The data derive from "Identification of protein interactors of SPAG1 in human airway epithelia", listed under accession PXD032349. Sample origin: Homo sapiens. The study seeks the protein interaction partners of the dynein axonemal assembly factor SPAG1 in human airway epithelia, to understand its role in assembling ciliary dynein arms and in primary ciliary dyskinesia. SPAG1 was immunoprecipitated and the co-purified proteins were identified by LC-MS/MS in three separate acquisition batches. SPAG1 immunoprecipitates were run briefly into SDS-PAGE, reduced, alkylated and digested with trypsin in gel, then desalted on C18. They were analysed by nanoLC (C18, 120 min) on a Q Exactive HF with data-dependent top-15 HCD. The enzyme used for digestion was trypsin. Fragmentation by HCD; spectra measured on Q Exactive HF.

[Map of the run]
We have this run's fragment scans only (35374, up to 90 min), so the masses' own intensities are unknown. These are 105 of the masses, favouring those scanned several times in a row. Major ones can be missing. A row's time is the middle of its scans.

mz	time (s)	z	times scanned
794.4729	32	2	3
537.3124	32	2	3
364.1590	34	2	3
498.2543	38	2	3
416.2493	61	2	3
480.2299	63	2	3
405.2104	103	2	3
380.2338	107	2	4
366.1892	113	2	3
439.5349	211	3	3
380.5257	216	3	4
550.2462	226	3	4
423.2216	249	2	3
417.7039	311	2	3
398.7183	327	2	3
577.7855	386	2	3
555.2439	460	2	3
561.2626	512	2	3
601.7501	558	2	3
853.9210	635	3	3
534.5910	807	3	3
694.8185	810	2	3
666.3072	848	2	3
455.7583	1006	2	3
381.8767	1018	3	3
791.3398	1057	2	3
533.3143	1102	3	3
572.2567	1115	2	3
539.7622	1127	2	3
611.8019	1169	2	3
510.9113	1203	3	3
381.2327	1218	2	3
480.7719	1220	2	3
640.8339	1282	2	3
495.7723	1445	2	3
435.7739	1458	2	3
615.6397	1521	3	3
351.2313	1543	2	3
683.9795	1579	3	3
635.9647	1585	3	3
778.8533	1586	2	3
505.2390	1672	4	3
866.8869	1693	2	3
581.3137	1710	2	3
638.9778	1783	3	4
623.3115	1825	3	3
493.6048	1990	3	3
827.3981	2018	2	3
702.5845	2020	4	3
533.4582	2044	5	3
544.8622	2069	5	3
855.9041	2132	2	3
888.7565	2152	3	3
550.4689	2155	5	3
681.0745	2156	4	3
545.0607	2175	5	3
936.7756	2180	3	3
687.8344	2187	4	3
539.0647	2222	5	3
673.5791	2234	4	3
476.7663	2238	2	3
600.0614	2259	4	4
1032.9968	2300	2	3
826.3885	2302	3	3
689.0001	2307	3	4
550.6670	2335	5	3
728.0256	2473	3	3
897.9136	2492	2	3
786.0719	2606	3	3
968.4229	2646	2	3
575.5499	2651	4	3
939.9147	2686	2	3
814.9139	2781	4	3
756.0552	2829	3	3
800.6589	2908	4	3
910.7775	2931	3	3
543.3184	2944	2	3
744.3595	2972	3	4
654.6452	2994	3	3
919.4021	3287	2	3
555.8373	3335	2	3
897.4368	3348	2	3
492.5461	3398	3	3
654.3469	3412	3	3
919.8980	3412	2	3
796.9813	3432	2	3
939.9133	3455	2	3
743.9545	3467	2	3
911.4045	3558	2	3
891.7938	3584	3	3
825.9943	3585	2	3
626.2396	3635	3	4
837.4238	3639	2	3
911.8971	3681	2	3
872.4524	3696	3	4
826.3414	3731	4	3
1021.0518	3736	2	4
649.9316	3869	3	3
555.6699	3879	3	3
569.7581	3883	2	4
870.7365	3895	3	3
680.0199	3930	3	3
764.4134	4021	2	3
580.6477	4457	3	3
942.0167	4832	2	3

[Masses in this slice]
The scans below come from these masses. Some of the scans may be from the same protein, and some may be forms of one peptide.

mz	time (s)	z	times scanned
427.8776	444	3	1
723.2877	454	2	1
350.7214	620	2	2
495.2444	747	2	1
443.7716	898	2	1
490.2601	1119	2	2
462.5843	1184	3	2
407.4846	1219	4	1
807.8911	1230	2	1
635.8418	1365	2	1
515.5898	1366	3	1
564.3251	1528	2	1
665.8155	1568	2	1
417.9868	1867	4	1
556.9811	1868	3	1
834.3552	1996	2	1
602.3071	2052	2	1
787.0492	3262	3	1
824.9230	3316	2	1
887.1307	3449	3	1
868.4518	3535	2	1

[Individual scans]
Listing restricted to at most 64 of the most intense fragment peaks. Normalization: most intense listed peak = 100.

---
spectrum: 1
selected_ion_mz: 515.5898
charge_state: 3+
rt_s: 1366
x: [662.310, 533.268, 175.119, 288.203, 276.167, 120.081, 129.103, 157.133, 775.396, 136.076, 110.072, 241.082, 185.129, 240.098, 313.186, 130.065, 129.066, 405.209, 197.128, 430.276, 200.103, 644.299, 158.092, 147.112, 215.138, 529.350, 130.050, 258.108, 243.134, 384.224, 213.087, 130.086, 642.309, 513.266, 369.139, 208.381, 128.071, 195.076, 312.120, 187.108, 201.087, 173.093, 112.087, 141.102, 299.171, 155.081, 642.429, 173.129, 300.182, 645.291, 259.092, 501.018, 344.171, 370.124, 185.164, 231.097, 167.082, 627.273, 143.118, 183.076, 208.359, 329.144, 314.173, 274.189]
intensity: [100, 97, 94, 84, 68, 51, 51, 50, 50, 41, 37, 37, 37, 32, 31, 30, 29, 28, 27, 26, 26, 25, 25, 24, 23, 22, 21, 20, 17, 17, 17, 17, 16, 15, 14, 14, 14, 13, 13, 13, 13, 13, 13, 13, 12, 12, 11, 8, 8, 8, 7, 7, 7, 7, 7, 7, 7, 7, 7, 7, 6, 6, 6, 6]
Rank 1: LAQAEEQLEQETR
Estimated confidence: 0.99
Interpreted peaks: 662.310 (y5), 533.268 (y4), 175.119 (y1), 276.167 (y2), 157.133 (a2), 775.396 (y6), 241.082 (internal EE-H2O), 185.129 (b2), 240.098 (internal EQ-H2O), 313.186 (b3), 405.209 (y3), 200.103 (internal AQ), 644.299 (y5-H2O), 158.092 (y1-NH3), 215.138 (internal LE-CO), 258.108 (internal EQ), 243.134 (internal LE), 384.224 (b4), 213.087 (internal ET-H2O), 642.309 (b6), 513.266 (b5), 201.087 (internal AE), 173.093 (internal AE-CO), 112.087 (immonium R-NH3), 259.092 (internal EE), 231.097 (internal ET), 183.076 (internal AE-H2O), 329.144 (internal QAE)

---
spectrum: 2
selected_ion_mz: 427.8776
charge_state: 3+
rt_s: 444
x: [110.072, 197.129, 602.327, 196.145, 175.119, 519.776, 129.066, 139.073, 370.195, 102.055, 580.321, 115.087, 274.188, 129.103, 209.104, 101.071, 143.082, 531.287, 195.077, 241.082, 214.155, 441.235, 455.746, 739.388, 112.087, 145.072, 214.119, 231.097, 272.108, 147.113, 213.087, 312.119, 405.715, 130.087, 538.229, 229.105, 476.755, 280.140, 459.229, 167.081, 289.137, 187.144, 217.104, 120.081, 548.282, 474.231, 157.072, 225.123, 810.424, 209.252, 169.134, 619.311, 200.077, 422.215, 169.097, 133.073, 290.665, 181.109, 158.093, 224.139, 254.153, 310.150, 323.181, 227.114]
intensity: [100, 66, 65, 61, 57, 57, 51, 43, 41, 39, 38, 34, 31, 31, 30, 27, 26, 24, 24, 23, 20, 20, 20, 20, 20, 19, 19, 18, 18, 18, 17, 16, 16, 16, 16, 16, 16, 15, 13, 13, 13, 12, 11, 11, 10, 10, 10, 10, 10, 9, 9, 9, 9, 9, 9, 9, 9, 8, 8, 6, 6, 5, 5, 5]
Rank 1: EEAAAAHAQEVR
Estimated confidence: 0.99
Interpreted peaks: 110.072 (immonium H), 602.327 (y5), 175.119 (y1), 370.195 (y6++), 102.055 (a1), 274.188 (y2), 101.071 (immonium Q), 531.287 (y4), 241.082 (b2-H2O), 441.235 (y8++), 739.388 (y6), 112.087 (immonium R-NH3), 214.119 (internal AAA), 231.097 (a2), 312.119 (b3-H2O), 405.715 (y7++), 476.755 (y9++), 280.140 (internal AAH), 810.424 (y7), 158.093 (y1-NH3)

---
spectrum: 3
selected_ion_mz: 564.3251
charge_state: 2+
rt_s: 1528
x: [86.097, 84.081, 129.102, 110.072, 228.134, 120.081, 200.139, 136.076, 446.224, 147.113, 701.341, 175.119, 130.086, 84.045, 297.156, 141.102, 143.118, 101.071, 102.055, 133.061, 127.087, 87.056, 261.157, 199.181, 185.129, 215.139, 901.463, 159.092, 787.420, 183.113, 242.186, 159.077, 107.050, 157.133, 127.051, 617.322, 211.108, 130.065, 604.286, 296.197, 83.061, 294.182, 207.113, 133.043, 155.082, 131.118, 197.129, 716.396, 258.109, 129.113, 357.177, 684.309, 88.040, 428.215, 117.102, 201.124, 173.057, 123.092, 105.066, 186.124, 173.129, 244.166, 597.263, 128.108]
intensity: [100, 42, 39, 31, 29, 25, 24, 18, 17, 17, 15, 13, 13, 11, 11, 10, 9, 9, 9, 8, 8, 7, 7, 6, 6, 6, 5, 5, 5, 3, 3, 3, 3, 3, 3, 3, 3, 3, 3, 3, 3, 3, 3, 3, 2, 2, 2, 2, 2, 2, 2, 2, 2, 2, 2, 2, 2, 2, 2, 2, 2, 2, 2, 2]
Rank 1: LNIAVEQVNK
Estimated confidence: 0.99
Interpreted peaks: 86.097 (immonium L/I), 84.081 (immonium K-NH3), 129.102 (y1-H2O), 228.134 (b2), 200.139 (a2), 147.113 (y1), 130.086 (y1-NH3), 84.045 (immonium E-H2O), 101.071 (immonium Q), 102.055 (immonium E), 87.056 (immonium N), 261.157 (y2), 787.420 (y7), 617.322 (y5), 211.108 (b2-NH3), 716.396 (y6), 357.177 (internal VEQ), 428.215 (internal AVEQ)

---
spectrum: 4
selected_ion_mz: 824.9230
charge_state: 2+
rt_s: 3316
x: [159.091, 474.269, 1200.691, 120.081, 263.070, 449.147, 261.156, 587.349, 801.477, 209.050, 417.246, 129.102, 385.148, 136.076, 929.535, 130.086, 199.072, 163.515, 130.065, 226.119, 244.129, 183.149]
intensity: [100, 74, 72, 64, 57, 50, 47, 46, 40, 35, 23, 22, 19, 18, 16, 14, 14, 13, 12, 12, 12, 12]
Rank 1: M[+15.9949]DWGTLQTILGGVNK
Estimated confidence: 0.99
Interpreted peaks: 159.091 (immonium W), 474.269 (y5), 1200.691 (y12), 263.070 (b2), 449.147 (b3), 261.156 (y2), 587.349 (y6), 801.477 (y8), 417.246 (y4), 129.102 (y1-H2O), 385.148 (b3-CH4SO), 929.535 (y9), 130.086 (y1-NH3), 199.072 (b2-CH4SO), 244.129 (y2-NH3)

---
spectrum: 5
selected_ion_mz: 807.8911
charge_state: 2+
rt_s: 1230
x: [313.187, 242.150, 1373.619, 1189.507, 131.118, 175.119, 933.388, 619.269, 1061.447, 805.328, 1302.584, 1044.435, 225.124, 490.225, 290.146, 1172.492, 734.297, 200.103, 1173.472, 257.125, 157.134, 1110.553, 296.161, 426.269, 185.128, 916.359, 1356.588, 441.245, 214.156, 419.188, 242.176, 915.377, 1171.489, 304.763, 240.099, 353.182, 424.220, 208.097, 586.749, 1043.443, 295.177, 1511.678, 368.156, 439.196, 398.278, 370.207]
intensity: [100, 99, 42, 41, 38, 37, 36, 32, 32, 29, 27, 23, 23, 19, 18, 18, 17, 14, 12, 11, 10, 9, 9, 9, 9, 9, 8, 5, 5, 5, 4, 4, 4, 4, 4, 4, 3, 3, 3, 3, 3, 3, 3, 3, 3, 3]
Rank 1: IQALQQQADEAEDR
Estimated confidence: 0.99
Interpreted peaks: 313.187 (b3), 242.150 (b2), 1373.619 (y12), 1189.507 (y10), 175.119 (y1), 933.388 (y8), 619.269 (y5), 1061.447 (y9), 805.328 (y7), 1302.584 (y11), 225.124 (b2-NH3), 490.225 (y4), 290.146 (y2), 734.297 (y6), 200.103 (internal QA), 257.125 (internal QQ), 157.134 (internal AL-CO), 296.161 (b3-NH3), 426.269 (b4), 185.128 (internal AL), 916.359 (y8-NH3), 441.245 (internal QALQ), 214.156 (a2), 419.188 (y3), 915.377 (y8-H2O), 1171.489 (y10-H2O), 586.749 (y10-NH3++), 1043.443 (y9-H2O), 295.177 (b3-H2O), 398.278 (a4), 370.207 (internal LQQ)

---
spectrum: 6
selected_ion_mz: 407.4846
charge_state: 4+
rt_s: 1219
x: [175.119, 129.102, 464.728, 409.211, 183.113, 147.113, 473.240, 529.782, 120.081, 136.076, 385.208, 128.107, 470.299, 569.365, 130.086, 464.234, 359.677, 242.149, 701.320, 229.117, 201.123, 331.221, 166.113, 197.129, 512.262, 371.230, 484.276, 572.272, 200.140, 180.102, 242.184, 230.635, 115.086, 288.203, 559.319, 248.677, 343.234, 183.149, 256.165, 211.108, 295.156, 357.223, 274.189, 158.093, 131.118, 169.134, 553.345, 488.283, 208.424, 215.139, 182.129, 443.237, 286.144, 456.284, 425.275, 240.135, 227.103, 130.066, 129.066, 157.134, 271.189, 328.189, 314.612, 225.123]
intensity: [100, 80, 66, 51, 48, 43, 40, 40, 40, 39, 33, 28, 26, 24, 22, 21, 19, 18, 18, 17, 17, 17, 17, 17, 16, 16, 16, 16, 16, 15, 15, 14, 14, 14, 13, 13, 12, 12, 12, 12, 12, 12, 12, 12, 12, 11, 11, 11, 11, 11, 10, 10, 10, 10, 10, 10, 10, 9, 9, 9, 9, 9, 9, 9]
Rank 1: LKEVVLQVEEERR
Estimated confidence: 0.99
Interpreted peaks: 175.119 (y1), 464.728 (y7-NH3++), 409.211 (y6++), 473.240 (y7++), 529.782 (y8++), 470.299 (b4), 569.365 (b5), 464.234 (y7-H2O++), 359.677 (y5++), 242.149 (internal LQ), 701.320 (y5-NH3), 229.117 (internal EV), 201.123 (internal EV-CO), 331.221 (y2), 166.113 (y2++), 371.230 (b3), 572.272 (y4-NH3), 242.184 (b2), 230.635 (y3++), 343.234 (a3), 211.108 (internal EV-H2O), 295.156 (y4++), 158.093 (y1-NH3), 443.237 (y3-NH3), 456.284 (internal KEVV), 328.189 (internal EVV)

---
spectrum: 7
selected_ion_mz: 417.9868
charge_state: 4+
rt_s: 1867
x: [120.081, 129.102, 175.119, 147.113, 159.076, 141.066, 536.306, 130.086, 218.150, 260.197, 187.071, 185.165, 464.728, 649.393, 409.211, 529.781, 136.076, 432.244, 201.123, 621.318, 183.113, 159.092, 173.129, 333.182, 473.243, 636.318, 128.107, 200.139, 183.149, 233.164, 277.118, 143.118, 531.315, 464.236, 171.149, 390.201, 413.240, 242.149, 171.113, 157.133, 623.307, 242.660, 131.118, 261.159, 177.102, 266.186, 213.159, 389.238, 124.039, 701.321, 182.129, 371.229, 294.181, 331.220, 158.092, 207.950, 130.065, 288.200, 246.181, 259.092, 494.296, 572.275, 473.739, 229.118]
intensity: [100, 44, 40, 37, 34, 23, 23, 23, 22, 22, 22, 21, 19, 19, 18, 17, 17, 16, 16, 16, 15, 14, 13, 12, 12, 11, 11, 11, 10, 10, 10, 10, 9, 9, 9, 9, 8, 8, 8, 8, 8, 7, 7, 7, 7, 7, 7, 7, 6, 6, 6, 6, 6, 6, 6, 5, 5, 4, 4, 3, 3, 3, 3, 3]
Relative to scan 6, the neutral mass is about 42.01 Da heavier. Shared peaks include scan 6's y1, y2, y6++, y7++ and y8++. Shifted by that mass: scan 6's b3 to 413.240.
Rank 1: [+42.0106]-LKEVVLQVEEERR
Estimated confidence: 0.85
Next best: something else, probability 0.15
Interpreted peaks: 175.119 (y1), 464.728 (y7-NH3++), 409.211 (y6++), 529.781 (y8++), 473.243 (y7++), 128.107 (a1), 464.236 (y7-H2O++), 413.240 (b3), 266.186 (b2-H2O), 701.321 (y5-NH3), 331.220 (y2), 158.092 (y1-NH3), 494.296 (b4-H2O), 572.275 (y4-NH3)

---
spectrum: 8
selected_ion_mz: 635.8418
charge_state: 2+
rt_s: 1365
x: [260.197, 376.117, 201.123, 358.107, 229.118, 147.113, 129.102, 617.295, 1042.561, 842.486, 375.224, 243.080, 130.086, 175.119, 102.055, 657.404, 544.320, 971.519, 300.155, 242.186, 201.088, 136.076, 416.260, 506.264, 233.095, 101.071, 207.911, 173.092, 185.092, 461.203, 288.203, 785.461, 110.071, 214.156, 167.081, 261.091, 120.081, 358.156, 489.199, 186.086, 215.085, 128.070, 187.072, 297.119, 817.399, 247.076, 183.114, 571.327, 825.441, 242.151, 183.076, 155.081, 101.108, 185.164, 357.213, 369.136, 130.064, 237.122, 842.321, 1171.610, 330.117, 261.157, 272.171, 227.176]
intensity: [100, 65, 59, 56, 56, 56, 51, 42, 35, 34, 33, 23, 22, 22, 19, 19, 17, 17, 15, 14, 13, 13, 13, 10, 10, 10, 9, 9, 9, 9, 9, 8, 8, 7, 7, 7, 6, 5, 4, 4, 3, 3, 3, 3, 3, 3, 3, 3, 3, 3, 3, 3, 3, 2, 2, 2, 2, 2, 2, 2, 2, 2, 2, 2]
Rank 1: VEAEGQLQQLR
Estimated confidence: 0.99
Interpreted peaks: 201.123 (a2), 229.118 (b2), 1042.561 (y9), 842.486 (y7), 175.119 (y1), 102.055 (immonium E), 657.404 (y5), 544.320 (y4), 971.519 (y8), 300.155 (b3), 416.260 (y3), 101.071 (immonium Q), 288.203 (y2), 785.461 (y6), 1171.610 (y10)

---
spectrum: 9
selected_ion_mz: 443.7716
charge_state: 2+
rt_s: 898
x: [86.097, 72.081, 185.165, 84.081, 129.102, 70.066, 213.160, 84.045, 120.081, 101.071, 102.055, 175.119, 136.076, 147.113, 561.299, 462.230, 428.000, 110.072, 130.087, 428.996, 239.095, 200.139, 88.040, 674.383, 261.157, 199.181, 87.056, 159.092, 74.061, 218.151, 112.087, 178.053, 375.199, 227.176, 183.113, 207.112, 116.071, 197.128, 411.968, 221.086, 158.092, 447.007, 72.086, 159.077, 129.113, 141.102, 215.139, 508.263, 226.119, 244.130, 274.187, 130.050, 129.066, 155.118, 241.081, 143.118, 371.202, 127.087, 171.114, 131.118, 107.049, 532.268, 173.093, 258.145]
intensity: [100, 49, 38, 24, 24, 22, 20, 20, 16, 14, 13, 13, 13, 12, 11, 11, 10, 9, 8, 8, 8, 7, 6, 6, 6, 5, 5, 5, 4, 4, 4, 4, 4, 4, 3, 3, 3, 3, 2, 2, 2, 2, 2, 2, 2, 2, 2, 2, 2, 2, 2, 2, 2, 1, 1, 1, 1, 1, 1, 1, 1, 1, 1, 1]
Rank 1: VLIVSNNK
Estimated confidence: 0.99
Interpreted peaks: 86.097 (immonium L/I), 72.081 (immonium V), 185.165 (a2), 84.081 (immonium K-NH3), 129.102 (y1-H2O), 213.160 (b2), 147.113 (y1), 561.299 (y5), 462.230 (y4), 130.087 (y1-NH3), 674.383 (y6), 261.157 (y2), 199.181 (internal LI-CO), 87.056 (immonium N), 375.199 (y3), 227.176 (internal LI), 244.130 (y2-NH3)

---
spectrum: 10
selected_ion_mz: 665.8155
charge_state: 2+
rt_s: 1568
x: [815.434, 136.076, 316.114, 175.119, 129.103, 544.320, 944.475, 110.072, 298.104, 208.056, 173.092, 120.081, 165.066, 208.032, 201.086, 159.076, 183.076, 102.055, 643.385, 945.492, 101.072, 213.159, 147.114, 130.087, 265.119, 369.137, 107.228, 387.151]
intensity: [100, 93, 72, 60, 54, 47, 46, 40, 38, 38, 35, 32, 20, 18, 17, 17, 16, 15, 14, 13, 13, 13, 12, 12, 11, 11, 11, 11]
Rank 1: [+42.0106]-ASDAEGDVAALNR
Estimated confidence: 0.85
Next best: something else, probability 0.15
Interpreted peaks: 815.434 (y8), 316.114 (b3), 175.119 (y1), 544.320 (y5), 944.475 (y9), 298.104 (b3-H2O), 173.092 (a2), 201.086 (b2), 183.076 (b2-H2O), 102.055 (immonium E), 643.385 (y6), 369.137 (b4-H2O), 387.151 (b4)

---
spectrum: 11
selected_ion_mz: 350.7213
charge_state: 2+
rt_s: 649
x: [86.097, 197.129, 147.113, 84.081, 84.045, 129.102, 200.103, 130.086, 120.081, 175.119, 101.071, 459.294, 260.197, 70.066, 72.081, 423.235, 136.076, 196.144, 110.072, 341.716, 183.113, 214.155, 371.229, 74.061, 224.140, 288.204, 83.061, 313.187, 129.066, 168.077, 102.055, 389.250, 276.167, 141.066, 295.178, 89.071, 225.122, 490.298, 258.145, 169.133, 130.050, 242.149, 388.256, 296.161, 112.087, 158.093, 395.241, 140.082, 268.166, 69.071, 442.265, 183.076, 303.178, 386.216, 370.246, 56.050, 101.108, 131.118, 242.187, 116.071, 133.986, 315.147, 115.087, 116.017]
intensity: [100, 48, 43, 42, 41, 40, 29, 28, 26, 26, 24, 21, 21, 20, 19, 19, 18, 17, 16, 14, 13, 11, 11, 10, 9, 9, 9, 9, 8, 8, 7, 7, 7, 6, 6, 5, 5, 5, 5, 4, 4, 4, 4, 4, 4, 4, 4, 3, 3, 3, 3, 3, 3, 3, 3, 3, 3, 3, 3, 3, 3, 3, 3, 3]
Rank 1: [+57.0215]-ALAIGAK
Estimated confidence: 0.75
Next best: something else, probability 0.25
Interpreted peaks: 86.097 (immonium L/I), 147.113 (y1), 84.081 (immonium K-NH3), 129.102 (y1-H2O), 130.086 (y1-NH3), 101.071 (a1), 459.294 (y5), 341.716 (precursor-H2O++), 214.155 (a2), 371.229 (y4-NH3), 224.140 (b2-H2O), 313.187 (b3), 129.066 (b1), 295.178 (b3-H2O), 258.145 (y3-NH3), 242.149 (b2), 388.256 (y4), 442.265 (y5-NH3), 370.246 (y4-H2O), 101.108 (immonium K)

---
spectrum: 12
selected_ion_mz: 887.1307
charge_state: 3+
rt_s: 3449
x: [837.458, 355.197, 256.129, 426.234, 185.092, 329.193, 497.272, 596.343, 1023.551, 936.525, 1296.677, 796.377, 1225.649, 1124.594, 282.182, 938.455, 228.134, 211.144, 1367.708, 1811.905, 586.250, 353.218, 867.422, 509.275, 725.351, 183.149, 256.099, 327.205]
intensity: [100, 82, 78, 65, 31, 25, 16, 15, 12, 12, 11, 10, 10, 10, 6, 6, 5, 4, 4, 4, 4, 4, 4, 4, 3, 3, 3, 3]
Rank 1: [+42.0106]-AAAVAAPLAAGGEEAAATTSVPGSPGLPGR
Estimated confidence: 0.90
Interpreted peaks: 837.458 (y9), 355.197 (b4), 256.129 (b3), 426.234 (b5), 185.092 (b2), 329.193 (y3), 497.272 (b6), 596.343 (y6), 1023.551 (y11), 936.525 (y10), 1296.677 (y14), 1225.649 (y13), 1124.594 (y12), 282.182 (internal APL), 228.134 (a3), 211.144 (internal PL), 1367.708 (y15), 353.218 (internal AAPL), 509.275 (internal PGSPGL), 183.149 (internal PL-CO), 327.205 (a4)

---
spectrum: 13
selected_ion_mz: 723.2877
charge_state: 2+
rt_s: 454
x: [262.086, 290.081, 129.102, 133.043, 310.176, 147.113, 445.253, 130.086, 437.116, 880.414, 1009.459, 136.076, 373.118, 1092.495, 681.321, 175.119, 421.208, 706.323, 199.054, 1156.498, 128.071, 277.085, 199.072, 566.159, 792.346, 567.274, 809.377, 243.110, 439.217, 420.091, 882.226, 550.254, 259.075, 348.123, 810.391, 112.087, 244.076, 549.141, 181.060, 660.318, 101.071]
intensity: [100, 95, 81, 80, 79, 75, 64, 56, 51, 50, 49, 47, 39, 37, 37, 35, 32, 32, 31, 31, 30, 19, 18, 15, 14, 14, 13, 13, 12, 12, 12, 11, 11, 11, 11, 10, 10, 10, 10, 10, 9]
Rank 1: C[+57.0215]EM[+15.9949]EAQNQEYK
Estimated confidence: 0.99
Interpreted peaks: 262.086 (a2), 290.081 (b2), 129.102 (y1-H2O), 133.043 (a1), 310.176 (y2), 147.113 (y1), 130.086 (y1-NH3), 437.116 (b3), 880.414 (y7), 1009.459 (y8), 136.076 (immonium Y), 373.118 (b3-CH4SO), 1092.495 (y9-CH4SO), 681.321 (y5), 421.208 (y3-H2O), 1156.498 (y9), 277.085 (internal EM[+15.9949]), 566.159 (b4), 792.346 (y6-NH3), 567.274 (y4), 809.377 (y6), 243.110 (internal QN), 439.217 (y3), 550.254 (y4-NH3), 259.075 (internal EM[+15.9949]-H2O), 348.123 (internal M[+15.9949]EA), 101.071 (immonium Q)

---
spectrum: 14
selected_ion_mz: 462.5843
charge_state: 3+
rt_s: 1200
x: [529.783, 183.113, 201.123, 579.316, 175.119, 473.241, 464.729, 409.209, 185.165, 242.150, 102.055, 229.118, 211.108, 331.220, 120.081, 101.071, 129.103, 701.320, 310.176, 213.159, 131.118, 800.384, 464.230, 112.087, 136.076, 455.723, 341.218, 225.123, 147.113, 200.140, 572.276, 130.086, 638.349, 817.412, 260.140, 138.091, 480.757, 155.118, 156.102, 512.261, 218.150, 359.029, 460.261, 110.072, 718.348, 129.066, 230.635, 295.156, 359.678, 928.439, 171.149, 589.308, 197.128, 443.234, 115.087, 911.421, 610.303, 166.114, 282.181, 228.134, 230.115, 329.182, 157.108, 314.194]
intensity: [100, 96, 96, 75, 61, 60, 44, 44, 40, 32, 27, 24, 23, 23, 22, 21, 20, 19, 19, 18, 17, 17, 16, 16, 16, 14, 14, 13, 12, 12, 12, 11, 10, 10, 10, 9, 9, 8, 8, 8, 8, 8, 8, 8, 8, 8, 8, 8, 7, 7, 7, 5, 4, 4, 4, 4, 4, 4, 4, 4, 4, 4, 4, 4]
Against scan 6, the neutral mass is about 241.18 Da lighter. Recurring here: that scan's y2, y2++, y3++, y4++, y5++, y6++, y7++ and y8++. Moved by the same mass: scan 6's b4 to 229.118 (b2 here).
Rank 1: EVVLQVEEERR
Estimated confidence: 0.99
Interpreted peaks: 529.783 (y8++), 201.123 (a2), 579.316 (y9++), 175.119 (y1), 473.241 (y7++), 464.729 (y7-NH3++), 409.209 (y6++), 185.165 (internal VL-CO), 242.150 (internal LQ), 102.055 (a1), 229.118 (b2), 211.108 (b2-H2O), 331.220 (y2), 101.071 (immonium Q), 701.320 (y5-NH3), 310.176 (b3-H2O), 213.159 (internal VL), 800.384 (y6-NH3), 464.230 (y7-H2O++), 112.087 (immonium R-NH3), 341.218 (internal VLQ), 200.140 (internal QV-CO), 572.276 (y4-NH3), 817.412 (y6), 460.261 (y3), 718.348 (y5), 230.635 (y3++), 295.156 (y4++), 359.678 (y5++), 928.439 (y7-NH3), 589.308 (y4), 443.234 (y3-NH3), 166.114 (y2++), 228.134 (internal QV), 157.108 (y1-H2O), 314.194 (y2-NH3)

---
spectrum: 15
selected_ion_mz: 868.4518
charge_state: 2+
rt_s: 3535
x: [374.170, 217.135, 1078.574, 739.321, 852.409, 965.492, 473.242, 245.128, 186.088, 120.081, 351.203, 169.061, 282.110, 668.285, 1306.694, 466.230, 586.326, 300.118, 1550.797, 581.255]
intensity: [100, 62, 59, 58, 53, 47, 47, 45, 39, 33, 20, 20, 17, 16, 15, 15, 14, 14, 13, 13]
Rank 1: GQPFEVLIIASDDGFK
Estimated confidence: 0.99
Interpreted peaks: 374.170 (internal PFE), 217.135 (internal PF-CO), 1078.574 (y10), 739.321 (y7), 852.409 (y8), 965.492 (y9), 473.242 (internal PFEV), 245.128 (internal PF), 186.088 (b2), 120.081 (immonium F), 351.203 (y3), 169.061 (b2-NH3), 668.285 (y6), 1306.694 (y12), 466.230 (y4), 586.326 (internal PFEVL), 1550.797 (y14), 581.255 (y5)

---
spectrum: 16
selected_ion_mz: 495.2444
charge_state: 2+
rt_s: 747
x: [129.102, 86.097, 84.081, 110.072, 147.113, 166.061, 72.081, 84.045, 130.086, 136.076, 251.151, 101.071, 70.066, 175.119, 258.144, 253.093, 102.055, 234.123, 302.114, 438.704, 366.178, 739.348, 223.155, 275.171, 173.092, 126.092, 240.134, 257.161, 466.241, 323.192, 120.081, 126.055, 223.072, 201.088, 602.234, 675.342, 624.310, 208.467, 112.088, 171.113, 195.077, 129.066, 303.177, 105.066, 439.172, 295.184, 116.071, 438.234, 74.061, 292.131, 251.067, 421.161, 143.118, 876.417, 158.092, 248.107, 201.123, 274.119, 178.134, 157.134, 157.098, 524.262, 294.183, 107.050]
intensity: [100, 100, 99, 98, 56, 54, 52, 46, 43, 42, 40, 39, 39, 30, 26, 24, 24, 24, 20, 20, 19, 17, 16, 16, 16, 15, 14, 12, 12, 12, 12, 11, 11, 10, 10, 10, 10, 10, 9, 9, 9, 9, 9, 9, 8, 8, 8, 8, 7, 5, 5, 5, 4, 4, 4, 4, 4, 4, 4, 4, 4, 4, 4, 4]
Rank 1: IHDWYQK
Estimated confidence: 0.99
Interpreted peaks: 129.102 (y1-H2O), 86.097 (immonium L/I), 84.081 (immonium K-NH3), 110.072 (immonium H), 147.113 (y1), 84.045 (immonium Q-NH3), 130.086 (y1-NH3), 136.076 (immonium Y), 251.151 (b2), 101.071 (immonium Q), 258.144 (y2-NH3), 438.704 (y6++), 366.178 (b3), 739.348 (y5), 223.155 (a2), 275.171 (y2), 257.161 (y2-H2O), 602.234 (internal HDWY), 624.310 (y4), 439.172 (internal HDW), 438.234 (y3)

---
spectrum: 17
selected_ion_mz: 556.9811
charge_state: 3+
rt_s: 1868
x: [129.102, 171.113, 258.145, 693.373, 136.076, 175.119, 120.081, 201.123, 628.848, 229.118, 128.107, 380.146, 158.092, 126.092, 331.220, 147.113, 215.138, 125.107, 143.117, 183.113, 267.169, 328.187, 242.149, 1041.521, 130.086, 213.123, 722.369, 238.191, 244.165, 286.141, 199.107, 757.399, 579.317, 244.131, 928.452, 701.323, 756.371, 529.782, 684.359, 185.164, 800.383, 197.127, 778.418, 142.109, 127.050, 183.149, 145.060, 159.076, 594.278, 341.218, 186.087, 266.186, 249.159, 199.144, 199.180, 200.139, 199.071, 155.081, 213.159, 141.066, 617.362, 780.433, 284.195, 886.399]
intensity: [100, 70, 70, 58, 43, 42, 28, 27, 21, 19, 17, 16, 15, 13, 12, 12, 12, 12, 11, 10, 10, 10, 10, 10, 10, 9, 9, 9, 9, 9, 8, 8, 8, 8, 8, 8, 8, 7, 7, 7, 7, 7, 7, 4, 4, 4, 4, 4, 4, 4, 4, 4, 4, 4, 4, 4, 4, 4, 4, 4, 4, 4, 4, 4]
The same neutral mass as scan 7, at another charge and at about the same time. Shared peaks include that scan's y1, y2 and y8++.
Rank 1: [+42.0106]-LKEVVLQVEEERR
Estimated confidence: 0.75
Next best: LK[+42.0106]EVVLQVEEERR, probability 0.15
Interpreted peaks under the best match: 693.373 (y11++), 175.119 (y1), 628.848 (y10++), 128.107 (a1), 158.092 (y1-NH3), 331.220 (y2), 267.169 (b2-NH3), 328.187 (internal EVV), 1041.521 (y8-NH3), 579.317 (y9++), 928.452 (y7-NH3), 701.323 (y5-NH3), 529.782 (y8++), 800.383 (y6-NH3), 341.218 (internal VLQ), 266.186 (b2-H2O), 284.195 (b2)

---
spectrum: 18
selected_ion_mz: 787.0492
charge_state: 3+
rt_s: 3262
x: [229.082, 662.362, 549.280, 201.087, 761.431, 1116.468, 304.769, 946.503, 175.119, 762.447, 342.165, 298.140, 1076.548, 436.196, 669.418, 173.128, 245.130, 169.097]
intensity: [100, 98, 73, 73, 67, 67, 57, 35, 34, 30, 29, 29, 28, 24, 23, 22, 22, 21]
Rank 1: FPVFNM[+15.9949]SYNPAENAVLLC[+57.0215]TR
Estimated confidence: 0.90
Interpreted peaks: 662.362 (y5), 549.280 (y4), 201.087 (internal AE), 761.431 (y6), 1116.468 (b9), 946.503 (y8), 175.119 (y1), 298.140 (internal PAE), 436.196 (y3), 245.130 (b2), 169.097 (internal PA)

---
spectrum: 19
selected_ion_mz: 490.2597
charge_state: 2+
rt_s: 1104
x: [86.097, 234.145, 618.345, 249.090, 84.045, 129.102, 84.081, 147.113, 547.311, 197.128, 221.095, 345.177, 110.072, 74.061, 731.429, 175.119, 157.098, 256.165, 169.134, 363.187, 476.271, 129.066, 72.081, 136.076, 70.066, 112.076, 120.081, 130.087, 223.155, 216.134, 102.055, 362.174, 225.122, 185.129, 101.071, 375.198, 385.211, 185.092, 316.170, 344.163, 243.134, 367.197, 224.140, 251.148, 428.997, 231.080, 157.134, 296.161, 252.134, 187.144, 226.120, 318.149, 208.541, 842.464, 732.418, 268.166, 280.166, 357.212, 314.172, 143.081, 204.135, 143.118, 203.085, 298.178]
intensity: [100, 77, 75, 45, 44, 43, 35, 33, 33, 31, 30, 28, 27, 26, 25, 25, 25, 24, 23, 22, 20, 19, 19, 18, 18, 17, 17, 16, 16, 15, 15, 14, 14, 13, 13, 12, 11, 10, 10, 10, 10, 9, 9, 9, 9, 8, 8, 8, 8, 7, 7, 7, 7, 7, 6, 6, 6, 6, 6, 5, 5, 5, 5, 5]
Rank 1: M[+15.9949]TIAALESK
Estimated confidence: 0.99
Interpreted peaks: 86.097 (immonium L/I), 234.145 (y2), 618.345 (y6), 249.090 (b2), 84.045 (immonium E-H2O), 129.102 (y1-H2O), 84.081 (immonium K-NH3), 147.113 (y1), 547.311 (y5), 221.095 (a2), 345.177 (y3-H2O), 74.061 (immonium T), 731.429 (y7), 256.165 (internal IAA), 363.187 (y3), 476.271 (y4), 130.087 (y1-NH3), 216.134 (y2-H2O), 102.055 (immonium E), 362.174 (b3), 225.122 (internal LE-H2O), 185.129 (internal IA), 385.211 (internal AALE), 185.092 (b2-CH4SO), 344.163 (b3-H2O), 243.134 (internal LE), 231.080 (b2-H2O), 157.134 (internal IA-CO), 296.161 (internal ALE-H2O), 357.212 (y7-H2O++), 314.172 (internal ALE), 143.081 (internal AA), 298.178 (b3-CH4SO)

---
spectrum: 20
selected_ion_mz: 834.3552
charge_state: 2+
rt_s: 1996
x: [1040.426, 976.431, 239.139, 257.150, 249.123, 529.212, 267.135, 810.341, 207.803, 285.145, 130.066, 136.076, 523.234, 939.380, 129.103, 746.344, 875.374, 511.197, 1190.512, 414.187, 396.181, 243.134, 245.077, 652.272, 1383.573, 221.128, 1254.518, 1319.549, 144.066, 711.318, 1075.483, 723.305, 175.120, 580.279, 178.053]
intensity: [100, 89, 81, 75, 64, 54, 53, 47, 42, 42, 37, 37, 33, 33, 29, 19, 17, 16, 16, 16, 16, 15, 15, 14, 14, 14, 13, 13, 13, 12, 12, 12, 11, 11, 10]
Rank 1: [+42.0106]-ELEDVTESAESM[+15.9949]NR
Estimated confidence: 0.65
Next best: something else, probability 0.35
Interpreted peaks: 1040.426 (y9), 976.431 (y9-CH4SO), 257.150 (a2), 529.212 (b4), 267.135 (b2-H2O), 810.341 (y7), 285.145 (b2), 523.234 (y4), 939.380 (y8), 746.344 (y7-CH4SO), 511.197 (b4-H2O), 414.187 (b3), 396.181 (b3-H2O), 243.134 (internal LE), 245.077 (internal ED), 652.272 (y5), 1383.573 (y12), 1254.518 (y11), 144.066 (a1), 711.318 (b6-H2O), 723.305 (y6), 175.120 (y1)

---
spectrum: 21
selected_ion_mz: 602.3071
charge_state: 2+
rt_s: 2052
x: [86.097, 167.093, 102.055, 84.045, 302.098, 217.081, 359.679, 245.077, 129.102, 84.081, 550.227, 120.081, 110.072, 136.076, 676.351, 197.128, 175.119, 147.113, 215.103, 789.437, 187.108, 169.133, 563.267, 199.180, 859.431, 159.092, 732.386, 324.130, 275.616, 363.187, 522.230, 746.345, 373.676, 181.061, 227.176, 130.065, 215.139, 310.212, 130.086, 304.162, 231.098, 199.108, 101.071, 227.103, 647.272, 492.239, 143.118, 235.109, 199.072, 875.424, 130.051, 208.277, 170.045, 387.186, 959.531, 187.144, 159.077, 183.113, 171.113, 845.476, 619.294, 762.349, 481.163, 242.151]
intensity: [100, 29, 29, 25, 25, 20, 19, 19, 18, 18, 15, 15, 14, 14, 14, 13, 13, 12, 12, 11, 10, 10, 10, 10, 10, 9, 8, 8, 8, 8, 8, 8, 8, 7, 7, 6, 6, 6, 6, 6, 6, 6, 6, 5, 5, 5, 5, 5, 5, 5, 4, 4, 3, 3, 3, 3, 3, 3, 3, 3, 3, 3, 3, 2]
Rank 1: DEGLLLAESEK
Estimated confidence: 0.99
Interpreted peaks: 86.097 (immonium L/I), 102.055 (immonium E), 84.045 (immonium E-H2O), 302.098 (b3), 217.081 (a2), 245.077 (b2), 129.102 (y1-H2O), 84.081 (immonium K-NH3), 676.351 (y6), 147.113 (y1), 789.437 (y7), 563.267 (y5), 363.187 (y3), 130.086 (y1-NH3), 959.531 (y9)

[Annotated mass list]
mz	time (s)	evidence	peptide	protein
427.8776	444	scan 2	EEAAAAHAQEVR	CROCC
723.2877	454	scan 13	C[+57.0215]EM[+15.9949]EAQNQEYK	KRT15 (or a close relative), a contaminant
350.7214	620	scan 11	[+57.0215]-ALAIGAK (uncertain)	CAD (or a close relative), if the peptide is right
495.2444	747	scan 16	IHDWYQK	KRT15 (or a close relative), a contaminant
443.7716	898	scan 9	VLIVSNNK	LRCH4
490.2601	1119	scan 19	M[+15.9949]TIAALESK	MYH14
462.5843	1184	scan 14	EVVLQVEEERR	MYH14
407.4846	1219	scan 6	LKEVVLQVEEERR	MYH14
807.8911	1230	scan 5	IQALQQQADEAEDR	TPM4
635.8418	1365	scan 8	VEAEGQLQQLR	CROCC
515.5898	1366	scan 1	LAQAEEQLEQETR	MYH14
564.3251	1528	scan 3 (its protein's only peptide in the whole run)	LNIAVEQVNK	ATP12A (rests on one peptide)
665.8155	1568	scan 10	[+42.0106]-ASDAEGDVAALNR	a variant or close relative of TPM4
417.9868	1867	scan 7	[+42.0106]-LKEVVLQVEEERR	MYH14
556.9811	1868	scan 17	[+42.0106]-LKEVVLQVEEERR (site uncertain)	MYH14
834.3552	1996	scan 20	[+42.0106]-ELEDVTESAESM[+15.9949]NR (uncertain)	MYH14, if the peptide is right
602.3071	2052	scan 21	DEGLLLAESEK	CROCC
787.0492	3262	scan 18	FPVFNM[+15.9949]SYNPAENAVLLC[+57.0215]TR	COPA
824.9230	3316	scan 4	M[+15.9949]DWGTLQTILGGVNK	GJB2
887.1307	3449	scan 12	[+42.0106]-AAAVAAPLAAGGEEAAATTSVPGSPGLPGR	LRCH4
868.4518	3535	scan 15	GQPFEVLIIASDDGFK	LGALS7

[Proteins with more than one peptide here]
- Scans 1, 6, 7, 14, 17 and 19: 4 peptides of Myosin-14 (MYH14, Q7Z406). These scans cover residues 1831-1852 and 1868-1880 of its 1995 residues. Scan 20 may belong here too.
- Scans 2, 8 and 21: 3 peptides of Rootletin (CROCC, Q5TZA2). These scans cover residues 1050-1060, 1125-1136 and 1806-1816 of its 2017 residues.
- Scans 5 and 10: 2 peptides of Tropomyosin alpha-4 chain (TPM4, P67936) or of its close relatives.
- Scans 9 and 12: 2 peptides of Leucine-rich repeat and calponin homology domain-containing protein 4 (LRCH4, O75427). These scans cover residues 2-31 and 140-147 of its 683 residues.
- Scans 13 and 16: 2 peptides of Keratin, type I cytoskeletal 15 (KRT15, P19012), a common contaminant. These scans cover residues 137-143 and 380-390 of its 456 residues.